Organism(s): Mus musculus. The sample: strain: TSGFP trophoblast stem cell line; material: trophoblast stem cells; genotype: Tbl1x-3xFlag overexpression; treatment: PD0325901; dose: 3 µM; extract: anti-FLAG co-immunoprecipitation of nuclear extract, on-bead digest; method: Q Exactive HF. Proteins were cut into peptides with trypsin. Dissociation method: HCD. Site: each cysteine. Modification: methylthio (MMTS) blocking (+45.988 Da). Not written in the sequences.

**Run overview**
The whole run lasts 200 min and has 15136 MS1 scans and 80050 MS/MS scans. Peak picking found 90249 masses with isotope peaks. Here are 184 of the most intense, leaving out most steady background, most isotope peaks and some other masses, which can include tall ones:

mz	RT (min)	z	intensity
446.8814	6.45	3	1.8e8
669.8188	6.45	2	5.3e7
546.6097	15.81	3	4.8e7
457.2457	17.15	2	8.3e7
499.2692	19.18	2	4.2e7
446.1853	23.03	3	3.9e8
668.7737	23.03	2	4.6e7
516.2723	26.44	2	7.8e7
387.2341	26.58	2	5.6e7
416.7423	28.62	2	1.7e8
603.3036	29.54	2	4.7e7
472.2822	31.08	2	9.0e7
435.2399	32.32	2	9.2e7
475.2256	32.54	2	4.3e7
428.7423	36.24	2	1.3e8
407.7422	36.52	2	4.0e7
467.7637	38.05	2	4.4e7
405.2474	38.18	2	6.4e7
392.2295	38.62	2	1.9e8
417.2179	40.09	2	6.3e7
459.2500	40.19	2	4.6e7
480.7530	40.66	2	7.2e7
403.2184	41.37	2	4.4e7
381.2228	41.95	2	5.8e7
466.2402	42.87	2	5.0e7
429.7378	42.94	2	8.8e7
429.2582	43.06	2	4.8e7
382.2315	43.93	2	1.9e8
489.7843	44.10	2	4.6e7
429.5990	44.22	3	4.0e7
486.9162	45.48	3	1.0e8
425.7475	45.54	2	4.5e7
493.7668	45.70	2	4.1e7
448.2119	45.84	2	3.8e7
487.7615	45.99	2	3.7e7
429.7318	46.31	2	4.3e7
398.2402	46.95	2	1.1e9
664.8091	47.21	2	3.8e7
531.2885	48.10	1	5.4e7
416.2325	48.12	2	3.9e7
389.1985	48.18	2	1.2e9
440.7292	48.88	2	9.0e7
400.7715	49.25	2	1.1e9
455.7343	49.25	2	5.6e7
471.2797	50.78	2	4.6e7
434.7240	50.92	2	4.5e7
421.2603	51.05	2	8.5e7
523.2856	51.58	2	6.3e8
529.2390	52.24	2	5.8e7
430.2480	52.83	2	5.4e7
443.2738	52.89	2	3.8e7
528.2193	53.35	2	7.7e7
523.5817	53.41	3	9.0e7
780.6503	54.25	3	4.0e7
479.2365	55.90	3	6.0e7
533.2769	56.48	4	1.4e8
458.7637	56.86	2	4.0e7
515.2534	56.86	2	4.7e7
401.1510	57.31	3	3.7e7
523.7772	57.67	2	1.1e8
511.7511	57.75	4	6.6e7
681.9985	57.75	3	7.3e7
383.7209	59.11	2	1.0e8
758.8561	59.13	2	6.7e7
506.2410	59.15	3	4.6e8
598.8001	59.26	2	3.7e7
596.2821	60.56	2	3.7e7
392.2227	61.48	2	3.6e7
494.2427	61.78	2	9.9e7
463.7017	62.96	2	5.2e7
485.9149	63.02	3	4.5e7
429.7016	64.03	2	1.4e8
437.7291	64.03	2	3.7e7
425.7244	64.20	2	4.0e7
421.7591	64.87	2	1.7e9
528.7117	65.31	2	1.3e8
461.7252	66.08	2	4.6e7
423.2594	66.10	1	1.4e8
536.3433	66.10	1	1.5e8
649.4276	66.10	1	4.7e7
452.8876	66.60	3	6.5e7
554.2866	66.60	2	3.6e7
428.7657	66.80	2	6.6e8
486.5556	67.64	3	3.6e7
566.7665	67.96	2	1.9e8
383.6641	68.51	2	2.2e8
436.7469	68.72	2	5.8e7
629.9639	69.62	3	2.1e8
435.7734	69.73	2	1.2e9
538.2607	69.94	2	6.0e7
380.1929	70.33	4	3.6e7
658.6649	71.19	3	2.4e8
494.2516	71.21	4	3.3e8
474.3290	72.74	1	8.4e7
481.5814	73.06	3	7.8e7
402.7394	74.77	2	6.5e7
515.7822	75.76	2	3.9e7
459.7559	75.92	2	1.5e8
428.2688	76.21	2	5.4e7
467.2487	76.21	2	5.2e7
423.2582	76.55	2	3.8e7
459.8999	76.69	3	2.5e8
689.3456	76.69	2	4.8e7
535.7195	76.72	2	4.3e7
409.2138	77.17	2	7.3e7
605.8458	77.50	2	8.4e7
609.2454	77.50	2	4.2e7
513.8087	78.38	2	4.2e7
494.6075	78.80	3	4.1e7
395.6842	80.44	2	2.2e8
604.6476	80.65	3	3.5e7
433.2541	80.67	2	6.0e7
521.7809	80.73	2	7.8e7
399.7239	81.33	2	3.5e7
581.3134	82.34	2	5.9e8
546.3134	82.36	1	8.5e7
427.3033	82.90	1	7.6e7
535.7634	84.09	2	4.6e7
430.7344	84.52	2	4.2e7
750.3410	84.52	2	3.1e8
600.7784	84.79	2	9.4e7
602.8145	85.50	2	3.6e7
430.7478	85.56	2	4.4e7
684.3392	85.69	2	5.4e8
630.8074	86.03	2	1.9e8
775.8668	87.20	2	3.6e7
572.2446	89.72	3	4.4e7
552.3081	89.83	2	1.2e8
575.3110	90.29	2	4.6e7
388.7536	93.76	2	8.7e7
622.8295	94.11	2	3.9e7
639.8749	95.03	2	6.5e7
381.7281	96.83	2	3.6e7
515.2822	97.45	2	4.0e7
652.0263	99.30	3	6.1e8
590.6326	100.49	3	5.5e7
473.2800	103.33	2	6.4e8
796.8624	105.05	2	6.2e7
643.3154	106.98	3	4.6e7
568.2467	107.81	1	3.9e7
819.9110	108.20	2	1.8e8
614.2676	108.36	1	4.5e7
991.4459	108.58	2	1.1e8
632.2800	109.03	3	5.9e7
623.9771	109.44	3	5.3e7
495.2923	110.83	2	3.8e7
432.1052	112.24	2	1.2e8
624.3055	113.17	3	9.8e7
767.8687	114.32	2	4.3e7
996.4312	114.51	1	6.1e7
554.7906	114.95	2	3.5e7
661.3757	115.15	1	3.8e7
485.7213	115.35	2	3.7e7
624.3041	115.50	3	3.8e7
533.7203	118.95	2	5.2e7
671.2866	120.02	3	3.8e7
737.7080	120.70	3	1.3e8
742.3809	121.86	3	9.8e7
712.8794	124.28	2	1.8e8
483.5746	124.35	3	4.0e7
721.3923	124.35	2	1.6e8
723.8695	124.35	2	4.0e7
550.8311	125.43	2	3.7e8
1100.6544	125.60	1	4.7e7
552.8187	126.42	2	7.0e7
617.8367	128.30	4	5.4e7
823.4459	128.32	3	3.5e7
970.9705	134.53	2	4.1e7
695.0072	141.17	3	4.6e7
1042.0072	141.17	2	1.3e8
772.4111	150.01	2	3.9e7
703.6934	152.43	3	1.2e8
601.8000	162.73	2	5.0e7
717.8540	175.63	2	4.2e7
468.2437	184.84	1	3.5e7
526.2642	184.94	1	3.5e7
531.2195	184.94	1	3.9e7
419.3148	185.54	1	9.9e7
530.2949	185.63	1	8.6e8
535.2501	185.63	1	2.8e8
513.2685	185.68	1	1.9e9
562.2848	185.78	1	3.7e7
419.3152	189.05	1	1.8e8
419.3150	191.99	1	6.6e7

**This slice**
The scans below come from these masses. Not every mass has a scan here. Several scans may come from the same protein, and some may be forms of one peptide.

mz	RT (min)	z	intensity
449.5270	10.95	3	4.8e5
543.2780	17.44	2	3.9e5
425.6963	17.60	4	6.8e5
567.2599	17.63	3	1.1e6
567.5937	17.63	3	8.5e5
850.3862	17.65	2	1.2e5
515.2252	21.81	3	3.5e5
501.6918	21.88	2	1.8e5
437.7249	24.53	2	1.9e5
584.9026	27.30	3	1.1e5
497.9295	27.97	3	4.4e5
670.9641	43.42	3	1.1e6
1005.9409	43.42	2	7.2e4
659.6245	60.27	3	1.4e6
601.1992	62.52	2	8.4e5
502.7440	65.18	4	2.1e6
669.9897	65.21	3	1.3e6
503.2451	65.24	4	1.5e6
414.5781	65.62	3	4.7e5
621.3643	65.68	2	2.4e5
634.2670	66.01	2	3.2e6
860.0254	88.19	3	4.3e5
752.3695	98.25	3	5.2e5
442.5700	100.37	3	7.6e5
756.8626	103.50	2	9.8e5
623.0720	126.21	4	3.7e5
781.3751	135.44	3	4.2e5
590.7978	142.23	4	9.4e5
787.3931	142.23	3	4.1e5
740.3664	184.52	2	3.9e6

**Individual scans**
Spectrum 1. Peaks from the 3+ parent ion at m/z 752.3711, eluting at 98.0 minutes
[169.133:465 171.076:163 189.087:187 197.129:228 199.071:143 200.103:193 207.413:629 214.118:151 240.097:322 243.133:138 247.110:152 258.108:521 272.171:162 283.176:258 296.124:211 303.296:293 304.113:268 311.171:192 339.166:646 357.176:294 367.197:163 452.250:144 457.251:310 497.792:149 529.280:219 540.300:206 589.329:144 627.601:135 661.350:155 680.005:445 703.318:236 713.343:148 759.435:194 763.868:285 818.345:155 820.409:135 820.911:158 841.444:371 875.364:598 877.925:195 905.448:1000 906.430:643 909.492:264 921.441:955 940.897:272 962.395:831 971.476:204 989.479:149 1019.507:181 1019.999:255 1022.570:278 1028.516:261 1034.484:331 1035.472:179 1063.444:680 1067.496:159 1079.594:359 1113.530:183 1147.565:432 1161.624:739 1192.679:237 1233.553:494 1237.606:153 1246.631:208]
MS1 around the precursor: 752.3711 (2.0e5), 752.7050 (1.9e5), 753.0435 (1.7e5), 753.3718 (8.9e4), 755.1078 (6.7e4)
Ion assignments:
200.10,b2
272.17,y2
457.25,y4
540.30,b10(2+)
703.32,y6
818.35,y7
875.36,y8
905.45,y17-17(2+)
909.49,b8
962.40,y9
1019.51,y19-18(2+)
1020.00,y19-17(2+)
1022.57,b9
1028.52,y19(2+)
1063.44,y10
1079.59,b10
1192.68,b11
1233.55,y12
Matches: {"AQTQRPNLIGLTSGDMDANPR": 0.90}
Protein: RNA-binding protein 27 (Rbm27, Q5SFM8)

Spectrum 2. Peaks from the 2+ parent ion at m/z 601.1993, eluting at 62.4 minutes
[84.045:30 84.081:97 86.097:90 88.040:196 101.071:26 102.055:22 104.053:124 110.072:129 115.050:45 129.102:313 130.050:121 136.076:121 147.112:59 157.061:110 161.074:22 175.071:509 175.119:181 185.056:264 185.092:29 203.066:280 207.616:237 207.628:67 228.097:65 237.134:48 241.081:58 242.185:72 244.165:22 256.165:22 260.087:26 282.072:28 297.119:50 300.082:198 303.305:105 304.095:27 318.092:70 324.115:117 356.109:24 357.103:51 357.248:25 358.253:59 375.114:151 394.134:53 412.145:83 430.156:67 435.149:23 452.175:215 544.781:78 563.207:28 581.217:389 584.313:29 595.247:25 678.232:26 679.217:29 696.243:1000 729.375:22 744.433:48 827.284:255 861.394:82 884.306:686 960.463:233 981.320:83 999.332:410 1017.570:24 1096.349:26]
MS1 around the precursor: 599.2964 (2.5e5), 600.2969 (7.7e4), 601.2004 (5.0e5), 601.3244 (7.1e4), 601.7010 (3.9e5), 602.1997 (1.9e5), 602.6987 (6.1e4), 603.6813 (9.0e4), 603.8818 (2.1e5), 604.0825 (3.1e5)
Ion assignments:
84.05,imm. E-18
88.04,a1
101.07,imm. Q
102.06,imm. E
104.05,imm. M
175.07,a2
175.12,y1
185.06,b2-18
203.07,b2
260.09,int. SDG
300.08,b3-18
304.10,int. DGM
318.09,b3
324.12,y2
357.10,b4-18
375.11,b4
435.15,y3-17
452.18,y3
563.21,y4-18
581.22,y4
678.23,y5-18
679.22,y5-17
696.24,y5
827.28,y6
884.31,y7
981.32,y8-18
999.33,y8
Matches: {"DSDGMDEQCR": 0.99}
Protein: Transcriptional regulator ATRX (Atrx, Q61687)

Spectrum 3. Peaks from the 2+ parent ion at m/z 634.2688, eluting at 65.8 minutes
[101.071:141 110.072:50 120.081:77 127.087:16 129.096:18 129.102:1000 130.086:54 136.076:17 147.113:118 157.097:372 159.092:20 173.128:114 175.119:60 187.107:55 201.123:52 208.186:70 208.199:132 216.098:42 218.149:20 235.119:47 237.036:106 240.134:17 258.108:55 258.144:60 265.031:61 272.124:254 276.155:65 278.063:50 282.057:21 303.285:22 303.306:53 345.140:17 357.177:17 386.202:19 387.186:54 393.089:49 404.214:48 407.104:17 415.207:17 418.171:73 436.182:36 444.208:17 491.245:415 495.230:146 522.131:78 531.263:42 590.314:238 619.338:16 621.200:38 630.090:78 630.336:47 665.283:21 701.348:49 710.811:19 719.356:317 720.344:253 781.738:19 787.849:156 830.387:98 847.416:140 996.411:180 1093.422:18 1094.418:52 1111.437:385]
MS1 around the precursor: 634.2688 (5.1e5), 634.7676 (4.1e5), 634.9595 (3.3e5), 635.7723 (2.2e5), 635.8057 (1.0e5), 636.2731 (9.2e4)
Ion assignments:
101.07,imm. Q
129.10,a2
130.09,y1-17
147.11,y1
157.10,b2
187.11,int. VS
216.10,int. SQ
237.04,int. DC-28
258.11,int. QE
258.14,y2-18
265.03,int. DC
272.12,b3
276.16,y2
278.06,int. CQ
345.14,int. SQE
357.18,int. QEV
386.20,y3-18
387.19,y3-17
393.09,int. DCQ
404.21,y3
407.10,int. CQE
415.21,y7-18(2+)
444.21,int. QEVS
491.25,y4
522.13,int. DCQE
590.31,y5
701.35,y6-18
719.36,y6
830.39,y7-17
847.42,y7
996.41,y8
1093.42,y9-18
1094.42,y9-17
1111.44,y9
Matches: {"GVDCQEVSQEK": 0.99}
Protein: Transcriptional regulator ATRX (Atrx, Q61687)

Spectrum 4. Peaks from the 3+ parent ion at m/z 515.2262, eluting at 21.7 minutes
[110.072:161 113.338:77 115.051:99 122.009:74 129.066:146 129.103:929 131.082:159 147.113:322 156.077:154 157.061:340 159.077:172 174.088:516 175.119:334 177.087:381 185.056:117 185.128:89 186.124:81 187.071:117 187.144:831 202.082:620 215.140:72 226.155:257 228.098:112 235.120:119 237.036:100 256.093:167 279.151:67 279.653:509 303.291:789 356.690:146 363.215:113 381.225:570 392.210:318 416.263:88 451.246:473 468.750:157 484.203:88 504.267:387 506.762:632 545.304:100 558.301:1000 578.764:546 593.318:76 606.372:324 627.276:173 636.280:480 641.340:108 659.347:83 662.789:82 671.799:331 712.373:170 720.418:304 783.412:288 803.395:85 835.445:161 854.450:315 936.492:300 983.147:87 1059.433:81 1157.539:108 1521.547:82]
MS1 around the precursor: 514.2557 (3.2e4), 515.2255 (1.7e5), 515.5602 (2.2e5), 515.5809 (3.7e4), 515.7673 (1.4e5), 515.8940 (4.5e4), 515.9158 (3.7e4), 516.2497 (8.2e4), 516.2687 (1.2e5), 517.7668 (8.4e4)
Ion assignments:
110.07,imm. H
129.10,y1-18
147.11,y1
174.09,a2
185.06,b2-17
202.08,b2
256.09,b3-17
363.22,y3-18
381.23,y3
468.75,y8(2+)
504.27,y9(2+)
578.76,y10(2+)
606.37,y5
627.28,y11-18(2+)
636.28,y11(2+)
662.79,y12-18(2+)
671.80,y12(2+)
720.42,y6
835.45,y7
936.49,y8
Matches: {"NSADCATDNPKPHK": 0.99}
Protein: Transcriptional regulator ATRX (Atrx, Q61687)

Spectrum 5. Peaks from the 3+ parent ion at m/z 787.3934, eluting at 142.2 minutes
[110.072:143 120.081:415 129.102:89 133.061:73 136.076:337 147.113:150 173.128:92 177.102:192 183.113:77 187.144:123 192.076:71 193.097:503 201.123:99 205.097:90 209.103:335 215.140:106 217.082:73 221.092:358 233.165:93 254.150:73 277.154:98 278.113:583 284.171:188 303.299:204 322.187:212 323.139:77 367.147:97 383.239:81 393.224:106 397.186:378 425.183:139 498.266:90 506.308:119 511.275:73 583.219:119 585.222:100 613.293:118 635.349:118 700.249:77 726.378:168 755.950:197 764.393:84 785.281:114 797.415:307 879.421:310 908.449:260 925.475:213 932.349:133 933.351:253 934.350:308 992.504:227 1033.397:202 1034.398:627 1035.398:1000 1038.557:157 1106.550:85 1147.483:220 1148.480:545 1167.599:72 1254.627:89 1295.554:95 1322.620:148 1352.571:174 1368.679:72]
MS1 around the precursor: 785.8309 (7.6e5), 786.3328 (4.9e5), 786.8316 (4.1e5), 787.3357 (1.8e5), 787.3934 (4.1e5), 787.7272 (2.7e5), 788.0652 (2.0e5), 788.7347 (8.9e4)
Ion assignments:
110.07,imm. H
129.10,y1-18
147.11,y1
209.10,b2
284.17,y2
322.19,b3
383.24,y3
393.22,b4
498.27,y4
506.31,b5
613.29,y5
635.35,b6
726.38,y6
764.39,b7
797.42,y7
879.42,b8
908.45,y8-17
925.48,y8
992.50,b9
1038.56,y9
1106.55,b10
1167.60,y10
1254.63,y11
1322.62,b12
1368.68,y12
Matches: {"AHLALEEDLNSEIQALDDVHK": 0.99}
Protein: Transcriptional regulator ATRX (Atrx, Q61687)
Probable second peptide in the scan: GYGFITFSDSECAK, charge 2, m/z 785.83; its peaks: b2 221.09, b3 278.11, y3 367.15, b4 425.18, y5 583.22, y7 785.28, y8 932.35, y9 1033.40

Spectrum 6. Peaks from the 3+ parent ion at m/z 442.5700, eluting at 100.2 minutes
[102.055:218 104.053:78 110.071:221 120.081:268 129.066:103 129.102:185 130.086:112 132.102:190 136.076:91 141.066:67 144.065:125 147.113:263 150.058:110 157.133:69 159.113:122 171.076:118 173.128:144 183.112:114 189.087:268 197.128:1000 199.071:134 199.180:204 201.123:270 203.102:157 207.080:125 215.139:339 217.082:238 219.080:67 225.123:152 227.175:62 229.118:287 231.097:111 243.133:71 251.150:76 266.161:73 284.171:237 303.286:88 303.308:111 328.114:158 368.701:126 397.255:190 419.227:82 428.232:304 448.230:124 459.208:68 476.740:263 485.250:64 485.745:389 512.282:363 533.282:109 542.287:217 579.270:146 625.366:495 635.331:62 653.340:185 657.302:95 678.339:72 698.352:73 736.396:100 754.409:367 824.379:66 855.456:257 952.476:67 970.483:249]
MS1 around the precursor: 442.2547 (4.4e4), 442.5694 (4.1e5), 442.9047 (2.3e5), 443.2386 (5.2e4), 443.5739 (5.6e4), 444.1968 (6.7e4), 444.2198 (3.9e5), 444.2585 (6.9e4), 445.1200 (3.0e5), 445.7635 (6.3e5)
Ion assignments:
102.06,a1
110.07,imm. H
129.10,y1-18
130.09,y1-17
147.11,y1
189.09,int. DT-28
199.07,int. DT-18
199.18,int. LL-28
201.12,int. LD-28
203.10,int. TE-28
215.14,a2
217.08,int. DT
225.12,b2-18
227.18,int. LL
229.12,int. LD
231.10,int. TE
243.13,b2
251.15,int. LH
266.16,y2-18
284.17,y2
368.70,y6-18(2+)
397.26,y3
419.23,y7-18(2+)
428.23,y7(2+)
459.21,int. LDTE
476.74,y8-18(2+)
485.75,y8(2+)
512.28,y4
533.28,y9-18(2+)
542.29,y9(2+)
625.37,y5
736.40,y6-18
754.41,y6
855.46,y7
952.48,y8-18
970.48,y8
Matches: {"ELLDTELDLHK": 0.99}
Protein: RNA-binding protein 27 (Rbm27, Q5SFM8)

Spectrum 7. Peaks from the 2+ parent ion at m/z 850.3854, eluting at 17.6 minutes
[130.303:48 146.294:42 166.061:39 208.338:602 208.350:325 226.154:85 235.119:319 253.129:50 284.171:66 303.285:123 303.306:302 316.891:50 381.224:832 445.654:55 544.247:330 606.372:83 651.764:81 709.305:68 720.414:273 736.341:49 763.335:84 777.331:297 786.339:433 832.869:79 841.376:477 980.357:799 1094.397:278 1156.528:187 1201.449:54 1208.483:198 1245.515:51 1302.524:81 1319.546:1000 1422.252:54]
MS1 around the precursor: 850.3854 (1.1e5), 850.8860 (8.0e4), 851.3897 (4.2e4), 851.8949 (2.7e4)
Compared with scan 4, the neutral mass is about 156.10 Da heavier. The peaks in common include scan 4's y3, y5 and y6.
Ion assignments:
226.15,int. PK
235.12,int. PH
284.17,y2
381.22,y3
544.25,b5
606.37,y5
651.76,b12-17(2+)
720.41,y6
763.34,y14-18(2+)
777.33,b14(2+)
841.38,parent-18(2+)
980.36,b9
1094.40,b10
1156.53,y10
1302.52,b12-17
1319.55,b12
Matches: {"RNSADCATDNPKPHK": 0.90}
Protein: Transcriptional regulator ATRX (Atrx, Q61687)

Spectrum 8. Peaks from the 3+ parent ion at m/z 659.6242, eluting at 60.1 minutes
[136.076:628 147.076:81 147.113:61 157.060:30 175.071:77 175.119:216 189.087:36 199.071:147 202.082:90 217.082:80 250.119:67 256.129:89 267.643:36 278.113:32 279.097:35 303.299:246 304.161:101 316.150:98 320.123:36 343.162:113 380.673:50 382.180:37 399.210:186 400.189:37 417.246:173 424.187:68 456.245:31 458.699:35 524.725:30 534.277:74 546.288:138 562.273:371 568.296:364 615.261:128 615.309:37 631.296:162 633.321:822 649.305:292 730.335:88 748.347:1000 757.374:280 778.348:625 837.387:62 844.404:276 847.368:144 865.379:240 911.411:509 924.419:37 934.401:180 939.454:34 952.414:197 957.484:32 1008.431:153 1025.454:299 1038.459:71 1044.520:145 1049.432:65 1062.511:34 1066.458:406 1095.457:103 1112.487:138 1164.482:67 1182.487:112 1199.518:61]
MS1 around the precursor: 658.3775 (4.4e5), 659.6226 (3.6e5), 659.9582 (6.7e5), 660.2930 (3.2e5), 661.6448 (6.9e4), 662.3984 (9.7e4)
Ion assignments:
136.08,imm. Y
147.08,int. SS-28
157.06,int. SS-18
175.07,int. SS
175.12,y1
189.09,int. SE-28
199.07,int. SE-18
202.08,int. SN
217.08,int. SE
250.12,int. NY-28
278.11,int. NY
279.10,int. YD
304.16,y2
316.15,b5-18(2+)
380.67,b6-18(2+)
382.18,b3-17
399.21,b3
417.25,y3
424.19,b7-18(2+)
524.73,b9-18(2+)
534.28,a4
546.29,y4
562.27,b4
615.26,b10(2+)
615.31,y5-18
631.30,b5-18
633.32,y5
649.31,b5
730.34,y6-18
748.35,y6
778.35,b6
837.39,a7
847.37,b7-18
865.38,b7
911.41,y7
924.42,a8
934.40,b8-18
952.41,b8
1008.43,y8-17
1025.45,y8
1038.46,a9
1049.43,b9-17
1066.46,b9
1095.46,y9-17
1112.49,y9
1182.49,y10-17
1199.52,y10
Matches: {"RQNYSESSNYDSELER": 0.99}
Protein: Transcriptional regulator ATRX (Atrx, Q61687)

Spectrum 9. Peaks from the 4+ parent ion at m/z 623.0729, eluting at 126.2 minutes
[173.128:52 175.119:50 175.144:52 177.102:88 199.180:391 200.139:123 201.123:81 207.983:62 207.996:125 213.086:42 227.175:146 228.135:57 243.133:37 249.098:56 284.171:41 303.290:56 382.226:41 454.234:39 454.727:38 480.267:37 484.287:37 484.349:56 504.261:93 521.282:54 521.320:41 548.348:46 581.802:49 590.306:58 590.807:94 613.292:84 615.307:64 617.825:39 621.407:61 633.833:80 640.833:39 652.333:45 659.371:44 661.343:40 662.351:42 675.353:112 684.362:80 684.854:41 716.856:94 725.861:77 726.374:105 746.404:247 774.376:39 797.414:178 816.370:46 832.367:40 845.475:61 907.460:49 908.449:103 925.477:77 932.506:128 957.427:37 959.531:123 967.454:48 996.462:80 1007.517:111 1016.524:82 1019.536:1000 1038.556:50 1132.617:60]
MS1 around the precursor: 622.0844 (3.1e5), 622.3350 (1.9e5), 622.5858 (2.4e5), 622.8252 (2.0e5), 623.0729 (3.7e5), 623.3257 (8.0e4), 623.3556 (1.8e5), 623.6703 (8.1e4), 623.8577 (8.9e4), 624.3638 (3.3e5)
Ion assignments:
200.14,b2
284.17,y2
382.23,b7(2+)
454.23,y8-18(2+)
454.73,y8-17(2+)
504.26,b9(2+)
521.32,b5
613.29,y5
617.83,b11(2+)
652.33,b12-18(2+)
661.34,b12(2+)
716.86,b13-18(2+)
725.86,b13(2+)
726.37,y6
797.41,y7
907.46,y8-18
908.45,y8-17
925.48,y8
1007.52,b9
1038.56,y9
Matches: {"KAHLALEEDLNSEIQALDDVHK picked at isotope +1": 0.99}
Protein: Transcriptional regulator ATRX (Atrx, Q61687)

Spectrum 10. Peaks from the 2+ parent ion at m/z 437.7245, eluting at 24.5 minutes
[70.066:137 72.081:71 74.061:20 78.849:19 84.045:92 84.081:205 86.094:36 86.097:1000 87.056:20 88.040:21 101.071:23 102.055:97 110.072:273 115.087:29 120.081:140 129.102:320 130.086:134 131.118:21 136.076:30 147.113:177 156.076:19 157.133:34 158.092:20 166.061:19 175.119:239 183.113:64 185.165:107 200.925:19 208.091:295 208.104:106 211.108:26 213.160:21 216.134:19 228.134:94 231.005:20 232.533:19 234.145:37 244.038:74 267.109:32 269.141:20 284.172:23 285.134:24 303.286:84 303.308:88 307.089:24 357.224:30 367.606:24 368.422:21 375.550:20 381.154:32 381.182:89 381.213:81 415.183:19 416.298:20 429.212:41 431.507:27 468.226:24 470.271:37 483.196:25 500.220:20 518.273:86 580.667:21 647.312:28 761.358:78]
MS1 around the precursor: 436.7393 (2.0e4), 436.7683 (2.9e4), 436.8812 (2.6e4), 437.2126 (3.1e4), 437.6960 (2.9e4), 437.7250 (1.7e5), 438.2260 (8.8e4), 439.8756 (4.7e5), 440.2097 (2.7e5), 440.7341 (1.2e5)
Ion assignments:
84.05,imm. E-18
84.08,imm. K-17
86.10,imm. L/I
87.06,imm. N
102.06,imm. E
110.07,imm. H
120.08,imm. F
129.10,y1-18
130.09,y1-17
147.11,y1
211.11,b2-17
216.13,y2-18
228.13,b2
234.15,y2
267.11,int. EH
285.13,int. HF
381.15,int. NEH
381.18,y6(2+)
381.21,y3
429.21,parent-17(2+)
518.27,y4
647.31,y5
761.36,y6
Matches: {"LNEHFSK": 0.99}
Protein: RNA-binding protein 27 (Rbm27, Q5SFM8)

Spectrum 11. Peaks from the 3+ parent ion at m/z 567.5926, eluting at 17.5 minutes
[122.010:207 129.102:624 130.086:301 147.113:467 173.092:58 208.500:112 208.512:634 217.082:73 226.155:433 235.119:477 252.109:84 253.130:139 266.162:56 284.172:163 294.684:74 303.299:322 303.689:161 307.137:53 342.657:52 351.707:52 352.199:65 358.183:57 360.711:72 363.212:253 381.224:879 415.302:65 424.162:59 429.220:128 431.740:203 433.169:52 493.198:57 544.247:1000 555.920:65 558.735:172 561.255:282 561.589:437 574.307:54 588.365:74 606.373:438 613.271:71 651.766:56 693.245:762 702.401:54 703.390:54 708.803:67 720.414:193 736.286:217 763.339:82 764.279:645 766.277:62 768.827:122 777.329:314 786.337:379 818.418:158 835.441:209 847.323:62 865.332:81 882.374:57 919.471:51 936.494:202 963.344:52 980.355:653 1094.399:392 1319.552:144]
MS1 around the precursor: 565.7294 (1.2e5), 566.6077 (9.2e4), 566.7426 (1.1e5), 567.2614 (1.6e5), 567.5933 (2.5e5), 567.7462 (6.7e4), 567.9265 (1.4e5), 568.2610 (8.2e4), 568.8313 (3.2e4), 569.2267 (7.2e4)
Ion assignments:
129.10,y1-18
130.09,y1-17
147.11,y1
173.09,int. AT
217.08,int. TD
226.16,int. PK
235.12,int. PH
266.16,y2-18
284.17,y2
303.69,y5(2+)
352.20,y6-17(2+)
358.18,b3
360.71,y6(2+)
363.21,y3-18
381.22,y3
424.16,b8-18(2+)
429.22,b4
433.17,b8(2+)
544.25,b5
561.26,parent-18(3+)
561.59,parent-17(3+)
606.37,y5
651.77,b12-17(2+)
693.25,b6
703.39,y6-17
708.80,b13(2+)
720.41,y6
736.29,a7
764.28,b7
777.33,b14(2+)
818.42,y7-17
835.44,y7
847.32,b8-18
865.33,b8
919.47,y8-17
936.49,y8
980.36,b9
1094.40,b10
1319.55,b12
Matches: {"RNSADCATDNPKPHK picked at isotope +1": 0.99}
Protein: Transcriptional regulator ATRX (Atrx, Q61687)

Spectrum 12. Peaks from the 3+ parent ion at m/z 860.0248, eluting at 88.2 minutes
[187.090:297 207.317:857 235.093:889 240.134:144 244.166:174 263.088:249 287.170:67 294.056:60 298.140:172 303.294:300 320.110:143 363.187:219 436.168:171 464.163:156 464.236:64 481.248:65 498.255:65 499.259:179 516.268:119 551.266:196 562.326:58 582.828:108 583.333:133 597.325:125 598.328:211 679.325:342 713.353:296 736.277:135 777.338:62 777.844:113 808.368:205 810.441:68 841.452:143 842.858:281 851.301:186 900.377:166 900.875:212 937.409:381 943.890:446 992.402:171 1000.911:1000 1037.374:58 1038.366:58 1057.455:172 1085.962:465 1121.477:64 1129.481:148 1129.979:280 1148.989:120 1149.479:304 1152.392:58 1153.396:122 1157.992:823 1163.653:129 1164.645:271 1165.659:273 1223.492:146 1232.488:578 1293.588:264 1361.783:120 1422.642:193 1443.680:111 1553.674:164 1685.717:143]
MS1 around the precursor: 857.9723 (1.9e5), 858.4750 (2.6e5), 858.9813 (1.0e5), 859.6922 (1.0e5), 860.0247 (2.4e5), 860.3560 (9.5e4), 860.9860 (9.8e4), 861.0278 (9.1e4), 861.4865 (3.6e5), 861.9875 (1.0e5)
Ion assignments:
235.09,a2
263.09,b2
294.06,int. CGS
320.11,b3
363.19,y3
436.17,a5
464.16,b5
464.24,y4
551.27,y5
679.33,y7
777.34,y14(2+)
777.84,y14(2+) iso1
808.37,y8
842.86,y15(2+)
900.38,y16(2+)
900.88,y16(2+) iso1
937.41,y9
943.89,y17(2+)
992.40,y18-17(2+)
1000.91,y18(2+)
1057.46,y19(2+)
1085.96,y20(2+)
1129.48,y21(2+)
1129.98,y21(2+) iso1
1148.99,y22-18(2+)
1149.48,y22-17(2+)
1157.99,y22(2+)
1223.49,y23-18(2+)
1232.49,y23(2+)
1293.59,y12
1422.64,y13
1553.67,y14
Matches: {"ICGSGLNSDMMENNKEEGASTSEK picked at isotope +1": 0.99}
Protein: Transcriptional regulator ATRX (Atrx, Q61687)

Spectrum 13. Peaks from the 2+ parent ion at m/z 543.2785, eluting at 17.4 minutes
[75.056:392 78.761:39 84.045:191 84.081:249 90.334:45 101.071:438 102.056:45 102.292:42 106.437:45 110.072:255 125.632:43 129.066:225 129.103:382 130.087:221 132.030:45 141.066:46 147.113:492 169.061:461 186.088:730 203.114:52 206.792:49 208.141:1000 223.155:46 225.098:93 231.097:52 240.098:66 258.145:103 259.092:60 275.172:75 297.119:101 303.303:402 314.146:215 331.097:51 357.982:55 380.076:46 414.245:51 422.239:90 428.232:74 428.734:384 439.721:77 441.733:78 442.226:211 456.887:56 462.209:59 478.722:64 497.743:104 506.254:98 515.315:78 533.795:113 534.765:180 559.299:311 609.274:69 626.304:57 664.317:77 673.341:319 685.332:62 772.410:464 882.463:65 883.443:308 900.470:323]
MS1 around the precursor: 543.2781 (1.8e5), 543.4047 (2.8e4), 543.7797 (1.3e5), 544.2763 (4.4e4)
Ion assignments:
84.05,imm. Q-17
84.08,imm. K-17
101.07,imm. Q
110.07,imm. H
129.10,y1-18
130.09,y1-17
147.11,y1
169.06,b2-17
186.09,b2
258.15,y2-17
275.17,y2
297.12,b3-17
314.15,b3
422.24,y3
442.23,y7-17(2+)
506.25,y8-17(2+)
534.77,parent-17(2+)
559.30,y4
664.32,b6
673.34,y5
772.41,y6
883.44,y7-17
900.47,y7
Matches: {"GQQVNHFQK": 0.99}
Protein: Transcriptional regulator ATRX (Atrx, Q61687)

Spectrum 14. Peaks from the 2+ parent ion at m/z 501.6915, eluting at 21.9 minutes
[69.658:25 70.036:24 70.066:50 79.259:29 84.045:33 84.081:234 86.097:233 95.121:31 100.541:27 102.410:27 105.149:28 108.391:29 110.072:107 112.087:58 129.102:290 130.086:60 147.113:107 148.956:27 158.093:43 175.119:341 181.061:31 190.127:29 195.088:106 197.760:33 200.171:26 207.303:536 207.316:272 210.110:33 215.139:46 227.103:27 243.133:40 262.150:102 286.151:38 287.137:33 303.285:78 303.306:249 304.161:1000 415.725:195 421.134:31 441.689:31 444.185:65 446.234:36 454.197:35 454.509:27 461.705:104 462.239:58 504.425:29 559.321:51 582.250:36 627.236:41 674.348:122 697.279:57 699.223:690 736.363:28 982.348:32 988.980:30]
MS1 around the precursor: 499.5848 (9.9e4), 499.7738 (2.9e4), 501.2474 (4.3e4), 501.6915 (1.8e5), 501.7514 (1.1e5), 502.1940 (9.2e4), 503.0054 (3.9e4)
Ion assignments:
84.05,imm. E-18
112.09,imm. R-17
158.09,y1-17
175.12,y1
286.15,y2-18
287.14,y2-17
304.16,y2
421.13,b3
582.25,y4
697.28,y5
699.22,b5
Matches: {"CRDYDER": 0.80}
Protein: RNA-binding protein 27 (Rbm27, Q5SFM8), if the peptide is right

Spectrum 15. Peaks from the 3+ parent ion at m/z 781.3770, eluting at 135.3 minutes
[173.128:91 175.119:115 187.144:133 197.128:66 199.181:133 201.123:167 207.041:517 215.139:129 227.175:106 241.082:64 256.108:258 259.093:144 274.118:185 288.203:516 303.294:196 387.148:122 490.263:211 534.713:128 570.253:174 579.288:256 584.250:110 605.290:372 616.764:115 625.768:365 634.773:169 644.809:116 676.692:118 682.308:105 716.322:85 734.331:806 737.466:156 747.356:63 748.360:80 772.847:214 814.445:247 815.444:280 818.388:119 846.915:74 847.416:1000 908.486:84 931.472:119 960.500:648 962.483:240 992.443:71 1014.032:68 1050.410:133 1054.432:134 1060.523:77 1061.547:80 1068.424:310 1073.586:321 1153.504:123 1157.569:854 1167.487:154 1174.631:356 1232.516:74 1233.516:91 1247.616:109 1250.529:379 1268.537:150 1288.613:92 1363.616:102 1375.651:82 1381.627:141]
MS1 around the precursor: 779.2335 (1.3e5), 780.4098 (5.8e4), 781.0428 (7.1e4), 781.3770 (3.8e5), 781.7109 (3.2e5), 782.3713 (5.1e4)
Ion assignments:
173.13,int. IS-28
175.12,y1
187.14,int. TI-28
197.13,int. TI-18
199.18,int. IL-28
201.12,int. IS
215.14,int. TI
227.18,int. IL
241.08,b2-18
259.09,b2
288.20,y2
490.26,y4
534.71,b9(2+)
584.25,b10(2+)
605.29,y5
625.77,b11-18(2+)
634.77,b11(2+)
682.31,b12-18(2+)
716.32,y6-18
734.33,y6
847.42,y7
960.50,y8
1050.41,b9-18
1068.42,b9
1073.59,y9
1167.49,b10
1174.63,y10
1250.53,b11-18
1268.54,b11
1363.62,b12-18
1381.63,b12
Matches: {"EEISDHENNVTILLEDSDLR picked at isotope +1": 0.99}
Protein: Transcriptional regulator ATRX (Atrx, Q61687)

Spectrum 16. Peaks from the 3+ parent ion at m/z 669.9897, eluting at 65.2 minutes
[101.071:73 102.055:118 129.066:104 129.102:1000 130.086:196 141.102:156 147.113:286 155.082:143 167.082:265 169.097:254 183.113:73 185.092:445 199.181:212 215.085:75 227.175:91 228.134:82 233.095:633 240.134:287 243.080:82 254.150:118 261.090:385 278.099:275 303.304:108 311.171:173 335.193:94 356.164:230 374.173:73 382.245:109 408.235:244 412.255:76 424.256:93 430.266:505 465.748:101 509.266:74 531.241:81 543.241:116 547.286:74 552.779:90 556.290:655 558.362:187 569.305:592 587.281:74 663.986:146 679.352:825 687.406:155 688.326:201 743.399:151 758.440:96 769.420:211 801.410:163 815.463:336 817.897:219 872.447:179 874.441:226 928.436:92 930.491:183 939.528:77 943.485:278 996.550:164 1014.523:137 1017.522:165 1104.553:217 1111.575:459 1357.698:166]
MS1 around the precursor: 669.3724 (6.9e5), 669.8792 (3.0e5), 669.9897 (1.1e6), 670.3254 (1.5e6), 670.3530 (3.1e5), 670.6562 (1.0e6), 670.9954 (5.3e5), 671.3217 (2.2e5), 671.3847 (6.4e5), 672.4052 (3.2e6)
Ion assignments:
101.07,int. GA-28
102.06,a1
129.07,int. GA
129.10,y1-18
130.09,y1-17
147.11,y1
155.08,int. PG
167.08,int. PS-18
185.09,int. PS
233.10,a2
243.08,b2-18
254.15,int. PGV
261.09,b2
278.10,int. CK
356.16,b3-18
374.17,b3
382.25,int. KPGV
408.24,y8(2+)
412.26,y4-18
430.27,y4
465.75,y9(2+)
509.27,y10(2+)
543.24,int. PGVSSD
552.78,y11(2+)
558.36,y5
663.99,parent-18(3+)
679.35,y14(2+)
687.41,y6
743.40,y15(2+)
758.44,y7
815.46,y8
817.90,y16(2+)
874.44,y17(2+)
930.49,y9
1017.52,y10
1104.55,y11
1357.70,y14
Matches: {"EMLCKPGVSSDGAEKPSVK": 0.99}
Protein: Transcriptional regulator ATRX (Atrx, Q61687)

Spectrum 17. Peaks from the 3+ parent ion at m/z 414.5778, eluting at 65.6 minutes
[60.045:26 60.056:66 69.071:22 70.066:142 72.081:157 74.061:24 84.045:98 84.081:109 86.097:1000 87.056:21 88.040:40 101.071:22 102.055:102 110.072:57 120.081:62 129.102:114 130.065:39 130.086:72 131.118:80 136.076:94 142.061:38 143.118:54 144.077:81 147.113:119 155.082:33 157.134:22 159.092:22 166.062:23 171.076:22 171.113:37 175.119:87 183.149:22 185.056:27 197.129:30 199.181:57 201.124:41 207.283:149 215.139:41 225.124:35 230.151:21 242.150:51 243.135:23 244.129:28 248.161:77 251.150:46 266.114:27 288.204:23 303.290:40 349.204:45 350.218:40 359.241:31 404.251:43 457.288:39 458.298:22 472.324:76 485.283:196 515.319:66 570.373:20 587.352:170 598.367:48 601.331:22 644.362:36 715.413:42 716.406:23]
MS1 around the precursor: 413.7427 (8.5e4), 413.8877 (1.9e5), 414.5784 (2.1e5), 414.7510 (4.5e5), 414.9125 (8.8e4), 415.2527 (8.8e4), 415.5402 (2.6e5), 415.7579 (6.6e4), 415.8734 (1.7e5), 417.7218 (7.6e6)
Ion assignments:
60.05,imm. S
70.07,imm. P
74.06,y1(2+)
84.05,imm. E-18
84.08,imm. K-17
86.10,imm. L/I
102.06,imm. E
129.10,y1-18
130.09,y1-17
143.12,int. GL-28
147.11,y1
155.08,int. GP
171.11,int. GL
197.13,int. LT-18
201.12,int. IS
215.14,int. LT
225.12,int. LE-18
230.15,y2-18
243.14,int. LE
248.16,y2
457.29,a5
458.30,y4
485.28,b5
515.32,y5
570.37,a6
598.37,b6
644.36,y6
Matches: {"RAISGLEGPLTK": 0.99}
Protein: RNA-binding protein 27 (Rbm27, Q5SFM8)

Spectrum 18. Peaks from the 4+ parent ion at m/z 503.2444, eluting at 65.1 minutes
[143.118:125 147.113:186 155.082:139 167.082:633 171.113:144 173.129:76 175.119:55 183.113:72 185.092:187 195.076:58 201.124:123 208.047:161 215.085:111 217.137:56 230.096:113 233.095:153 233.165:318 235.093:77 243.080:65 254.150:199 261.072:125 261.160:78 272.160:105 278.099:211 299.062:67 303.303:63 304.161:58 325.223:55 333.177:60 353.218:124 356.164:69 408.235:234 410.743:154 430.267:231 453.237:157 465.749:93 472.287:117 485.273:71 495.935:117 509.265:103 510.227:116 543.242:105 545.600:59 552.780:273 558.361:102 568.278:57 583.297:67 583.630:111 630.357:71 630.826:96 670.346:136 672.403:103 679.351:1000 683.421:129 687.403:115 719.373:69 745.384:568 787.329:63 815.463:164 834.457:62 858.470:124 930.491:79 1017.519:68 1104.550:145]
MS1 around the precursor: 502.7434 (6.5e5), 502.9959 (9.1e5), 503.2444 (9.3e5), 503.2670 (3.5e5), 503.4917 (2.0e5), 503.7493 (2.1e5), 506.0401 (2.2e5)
Ion assignments:
147.11,y1
155.08,int. PG
167.08,int. PS-18
185.09,int. PS
233.10,a2
243.08,b2-18
254.15,int. PGV
278.10,int. CK
356.16,b3-18
408.24,y8(2+)
430.27,y4
453.24,y14(3+)
465.75,y9(2+)
495.94,y15(3+)
509.27,y10(2+)
543.24,int. PGVSSD
545.60,y16(3+)
552.78,y11(2+)
558.36,y5
583.30,y17(3+)
583.63,y17(3+) iso1
630.83,y13(2+)
670.35,y14-18(2+)
679.35,y14(2+)
687.40,y6
787.33,b7-18
815.46,y8
930.49,y9
1017.52,y10
1104.55,y11
Matches: {"EMLCKPGVSSDGAEKPSVK picked at isotope +2": 0.99}
Protein: Transcriptional regulator ATRX (Atrx, Q61687)

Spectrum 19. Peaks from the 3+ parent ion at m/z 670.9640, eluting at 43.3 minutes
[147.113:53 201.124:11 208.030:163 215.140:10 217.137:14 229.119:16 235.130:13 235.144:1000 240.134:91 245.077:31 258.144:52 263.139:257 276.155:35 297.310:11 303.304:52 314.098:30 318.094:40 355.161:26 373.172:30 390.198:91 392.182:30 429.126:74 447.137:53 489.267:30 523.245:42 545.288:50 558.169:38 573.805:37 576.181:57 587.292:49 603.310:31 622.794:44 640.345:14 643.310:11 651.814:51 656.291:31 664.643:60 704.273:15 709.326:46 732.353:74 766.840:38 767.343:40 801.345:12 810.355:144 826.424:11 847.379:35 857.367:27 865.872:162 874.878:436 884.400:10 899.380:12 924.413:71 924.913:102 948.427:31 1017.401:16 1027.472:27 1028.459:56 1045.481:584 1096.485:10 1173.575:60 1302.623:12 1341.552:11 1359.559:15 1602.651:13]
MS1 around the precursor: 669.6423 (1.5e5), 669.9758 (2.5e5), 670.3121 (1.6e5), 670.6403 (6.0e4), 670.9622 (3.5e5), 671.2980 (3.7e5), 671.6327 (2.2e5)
Ion assignments:
147.11,y1
201.12,int. VE-28
229.12,int. VE
235.14,a2
245.08,int. DE
258.14,y2-18
263.14,b2
276.16,y2
318.09,int. SDD
373.17,y3-17
390.20,y3
392.18,b3
447.14,int. ESDD
489.27,y4
523.25,y9(2+)
587.29,y10(2+)
603.31,y5
651.81,y11(2+)
656.29,int. PTDENV
709.33,y12(2+)
732.35,y6
766.84,y13(2+)
767.34,y13(2+) iso1
801.35,y14-18(2+)
810.36,y14(2+)
847.38,y7
865.87,y15-18(2+)
874.88,y15(2+)
924.41,y16(2+)
924.91,y16(2+) iso1
948.43,y8
1027.47,y9-18
1028.46,y9-17
1045.48,y9
1173.58,y10
1302.62,y11
Matches: {"YVESDDEKPTDENVNEK": 0.99}
Protein: Transcriptional regulator ATRX (Atrx, Q61687)

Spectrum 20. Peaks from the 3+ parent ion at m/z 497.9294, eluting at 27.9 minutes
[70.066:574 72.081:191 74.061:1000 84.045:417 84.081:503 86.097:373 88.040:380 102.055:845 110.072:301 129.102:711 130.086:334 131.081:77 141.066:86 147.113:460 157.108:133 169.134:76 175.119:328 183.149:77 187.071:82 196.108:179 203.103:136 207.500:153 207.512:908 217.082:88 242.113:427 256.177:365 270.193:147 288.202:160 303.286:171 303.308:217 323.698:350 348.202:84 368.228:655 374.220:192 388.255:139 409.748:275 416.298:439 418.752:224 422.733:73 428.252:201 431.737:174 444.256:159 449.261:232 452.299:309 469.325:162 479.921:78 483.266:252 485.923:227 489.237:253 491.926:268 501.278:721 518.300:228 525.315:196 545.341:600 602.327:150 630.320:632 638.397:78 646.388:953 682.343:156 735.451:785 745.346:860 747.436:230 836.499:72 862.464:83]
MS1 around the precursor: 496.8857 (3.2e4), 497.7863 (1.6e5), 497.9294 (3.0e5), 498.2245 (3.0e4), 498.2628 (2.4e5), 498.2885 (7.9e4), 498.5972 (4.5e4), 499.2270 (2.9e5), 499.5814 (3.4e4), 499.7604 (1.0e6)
Ion assignments:
74.06,y1(2+)
84.05,imm. E-18
84.08,imm. K-17
86.10,imm. L/I
88.04,imm. D
102.06,imm. E
129.10,y1-18
130.09,y1-17
147.11,y1
187.07,int. GE
203.10,int. TT
217.08,int. DT
270.19,b2
323.70,y5(2+)
374.22,y6(2+)
416.30,y3
422.73,y7-18(2+)
431.74,y7(2+)
444.26,b4
483.27,b5-18
491.93,parent-18(3+)
501.28,b5
545.34,y4
602.33,a6
630.32,b6
646.39,y5
745.35,b7
747.44,y6
862.46,y7
Matches: {"RLSSGEDTTELRK": 0.99}
Protein: RNA-binding protein 27 (Rbm27, Q5SFM8)

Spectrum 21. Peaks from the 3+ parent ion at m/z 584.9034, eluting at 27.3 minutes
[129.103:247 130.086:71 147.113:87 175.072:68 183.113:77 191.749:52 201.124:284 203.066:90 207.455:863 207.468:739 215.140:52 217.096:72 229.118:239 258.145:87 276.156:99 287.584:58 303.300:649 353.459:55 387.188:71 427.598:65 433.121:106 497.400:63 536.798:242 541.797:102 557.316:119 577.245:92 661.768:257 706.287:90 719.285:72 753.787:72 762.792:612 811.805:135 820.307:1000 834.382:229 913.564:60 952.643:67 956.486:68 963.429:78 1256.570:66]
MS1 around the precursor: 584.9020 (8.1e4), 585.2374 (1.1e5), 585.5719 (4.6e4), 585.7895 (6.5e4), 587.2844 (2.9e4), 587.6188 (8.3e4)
Ion assignments:
129.10,y1-18
130.09,y1-17
147.11,y1
175.07,int. DS-28
201.12,a2
203.07,int. DS
229.12,b2
258.15,y2-18
276.16,y2
387.19,y3-18
433.12,int. DSDD
577.25,y5
661.77,y11(2+)
706.29,y6
719.29,y12(2+)
753.79,y13-18(2+)
762.79,y13(2+)
811.81,y14-17(2+)
820.31,y14(2+)
834.38,y7
963.43,y8
Matches: {"IDSDDDEEKEGDEEK": 0.99}
Protein: Protein IWS1 homolog (Iws1, Q8C1D8)

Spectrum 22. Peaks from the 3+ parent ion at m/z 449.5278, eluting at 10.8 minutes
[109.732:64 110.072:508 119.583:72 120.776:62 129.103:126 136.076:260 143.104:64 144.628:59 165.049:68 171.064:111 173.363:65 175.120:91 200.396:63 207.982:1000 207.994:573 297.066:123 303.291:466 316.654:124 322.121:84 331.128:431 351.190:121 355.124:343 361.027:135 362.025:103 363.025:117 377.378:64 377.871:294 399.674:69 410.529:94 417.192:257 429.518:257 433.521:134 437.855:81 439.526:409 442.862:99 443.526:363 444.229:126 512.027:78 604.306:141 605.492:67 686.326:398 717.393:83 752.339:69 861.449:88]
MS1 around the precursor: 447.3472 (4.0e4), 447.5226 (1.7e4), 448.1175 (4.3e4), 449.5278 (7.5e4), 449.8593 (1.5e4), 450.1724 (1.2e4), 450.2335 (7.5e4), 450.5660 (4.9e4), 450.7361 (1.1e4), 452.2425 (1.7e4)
Ion assignments: none made
Matches: not identified

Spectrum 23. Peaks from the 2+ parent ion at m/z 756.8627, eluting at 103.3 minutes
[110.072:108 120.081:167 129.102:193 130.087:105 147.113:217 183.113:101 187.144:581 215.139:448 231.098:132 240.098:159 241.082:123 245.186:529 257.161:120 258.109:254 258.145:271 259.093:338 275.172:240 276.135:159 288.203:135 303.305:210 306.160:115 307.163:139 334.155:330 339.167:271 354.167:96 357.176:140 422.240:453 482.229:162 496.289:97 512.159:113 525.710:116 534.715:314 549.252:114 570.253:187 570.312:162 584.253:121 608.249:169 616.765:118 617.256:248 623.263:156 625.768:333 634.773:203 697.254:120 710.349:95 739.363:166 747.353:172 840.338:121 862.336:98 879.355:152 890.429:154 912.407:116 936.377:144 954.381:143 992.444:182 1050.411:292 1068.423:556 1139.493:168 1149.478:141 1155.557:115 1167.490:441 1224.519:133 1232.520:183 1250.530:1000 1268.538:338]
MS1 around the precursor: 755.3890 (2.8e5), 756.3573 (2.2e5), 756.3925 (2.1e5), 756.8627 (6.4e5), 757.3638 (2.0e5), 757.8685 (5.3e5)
Ion assignments:
110.07,imm. H
187.14,int. TI-28
215.14,int. TI
231.10,a2
241.08,b2-18
245.19,y2
259.09,b2
354.17,b3-18
525.71,b9-18(2+)
534.72,b9(2+)
584.25,b10(2+)
625.77,b11-18(2+)
634.77,b11(2+)
840.34,b7
936.38,b8-18
954.38,b8
1050.41,b9-18
1068.42,b9
1139.49,a10
1149.48,b10-18
1167.49,b10
1250.53,b11-18
1268.54,b11
Matches: {"EEISDHENNVTIL": 0.99}
Protein: Transcriptional regulator ATRX (Atrx, Q61687)

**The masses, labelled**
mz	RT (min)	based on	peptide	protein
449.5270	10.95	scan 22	unlabelled	-
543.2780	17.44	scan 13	GQQVNHFQK	Atrx
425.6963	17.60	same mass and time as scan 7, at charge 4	RNSADCATDNPKPHK	Atrx
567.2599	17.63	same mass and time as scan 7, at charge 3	RNSADCATDNPKPHK	Atrx
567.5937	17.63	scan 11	RNSADCATDNPKPHK picked at isotope +1	Atrx
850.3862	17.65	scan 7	RNSADCATDNPKPHK	Atrx
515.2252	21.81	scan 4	NSADCATDNPKPHK	Atrx
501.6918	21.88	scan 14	CRDYDER (uncertain)	Rbm27, if the peptide is right
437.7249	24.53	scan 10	LNEHFSK	Rbm27
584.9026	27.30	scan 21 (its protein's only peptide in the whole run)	IDSDDDEEKEGDEEK	Iws1 (rests on one peptide)
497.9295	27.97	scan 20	RLSSGEDTTELRK	Rbm27
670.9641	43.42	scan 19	YVESDDEKPTDENVNEK	Atrx
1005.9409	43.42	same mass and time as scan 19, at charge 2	YVESDDEKPTDENVNEK	Atrx
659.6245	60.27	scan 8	RQNYSESSNYDSELER	Atrx
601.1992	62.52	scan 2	DSDGMDEQCR	Atrx
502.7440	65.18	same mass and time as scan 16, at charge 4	EMLCKPGVSSDGAEKPSVK	Atrx
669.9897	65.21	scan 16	EMLCKPGVSSDGAEKPSVK	Atrx
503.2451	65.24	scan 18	EMLCKPGVSSDGAEKPSVK picked at isotope +2	Atrx
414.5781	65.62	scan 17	RAISGLEGPLTK	Rbm27
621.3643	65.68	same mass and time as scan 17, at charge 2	RAISGLEGPLTK	Rbm27
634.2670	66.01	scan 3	GVDCQEVSQEK	Atrx
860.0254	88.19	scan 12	ICGSGLNSDMMENNKEEGASTSEK picked at isotope +1	Atrx
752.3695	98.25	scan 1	AQTQRPNLIGLTSGDMDANPR	Rbm27
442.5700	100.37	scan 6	ELLDTELDLHK	Rbm27
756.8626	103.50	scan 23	EEISDHENNVTIL	Atrx
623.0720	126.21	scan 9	KAHLALEEDLNSEIQALDDVHK picked at isotope +1	Atrx
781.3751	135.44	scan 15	EEISDHENNVTILLEDSDLR picked at isotope +1	Atrx
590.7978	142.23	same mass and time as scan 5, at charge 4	AHLALEEDLNSEIQALDDVHK	Atrx
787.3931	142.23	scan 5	AHLALEEDLNSEIQALDDVHK	Atrx
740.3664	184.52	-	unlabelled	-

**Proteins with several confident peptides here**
- Scans 1, 6, 10, 17 and 20: 5 peptides of RNA-binding protein 27 (Rbm27, Q5SFM8). These scans cover residues 511-531, 563-574, 617-623 and 902-925 of its 1060 residues. Scan 14 may belong here too.
- Scans 2, 3, 4, 5, 7, 8, 9, 11, 12, 13, 15, 16, 18, 19 and 23: 13 peptides of Transcriptional regulator ATRX (Atrx, Q61687). These scans cover residues 47-70, 89-105, 174-182, 211-220, 405-426, 594-604, 623-642, 689-703, 790-805 and 888-906 of its 2476 residues.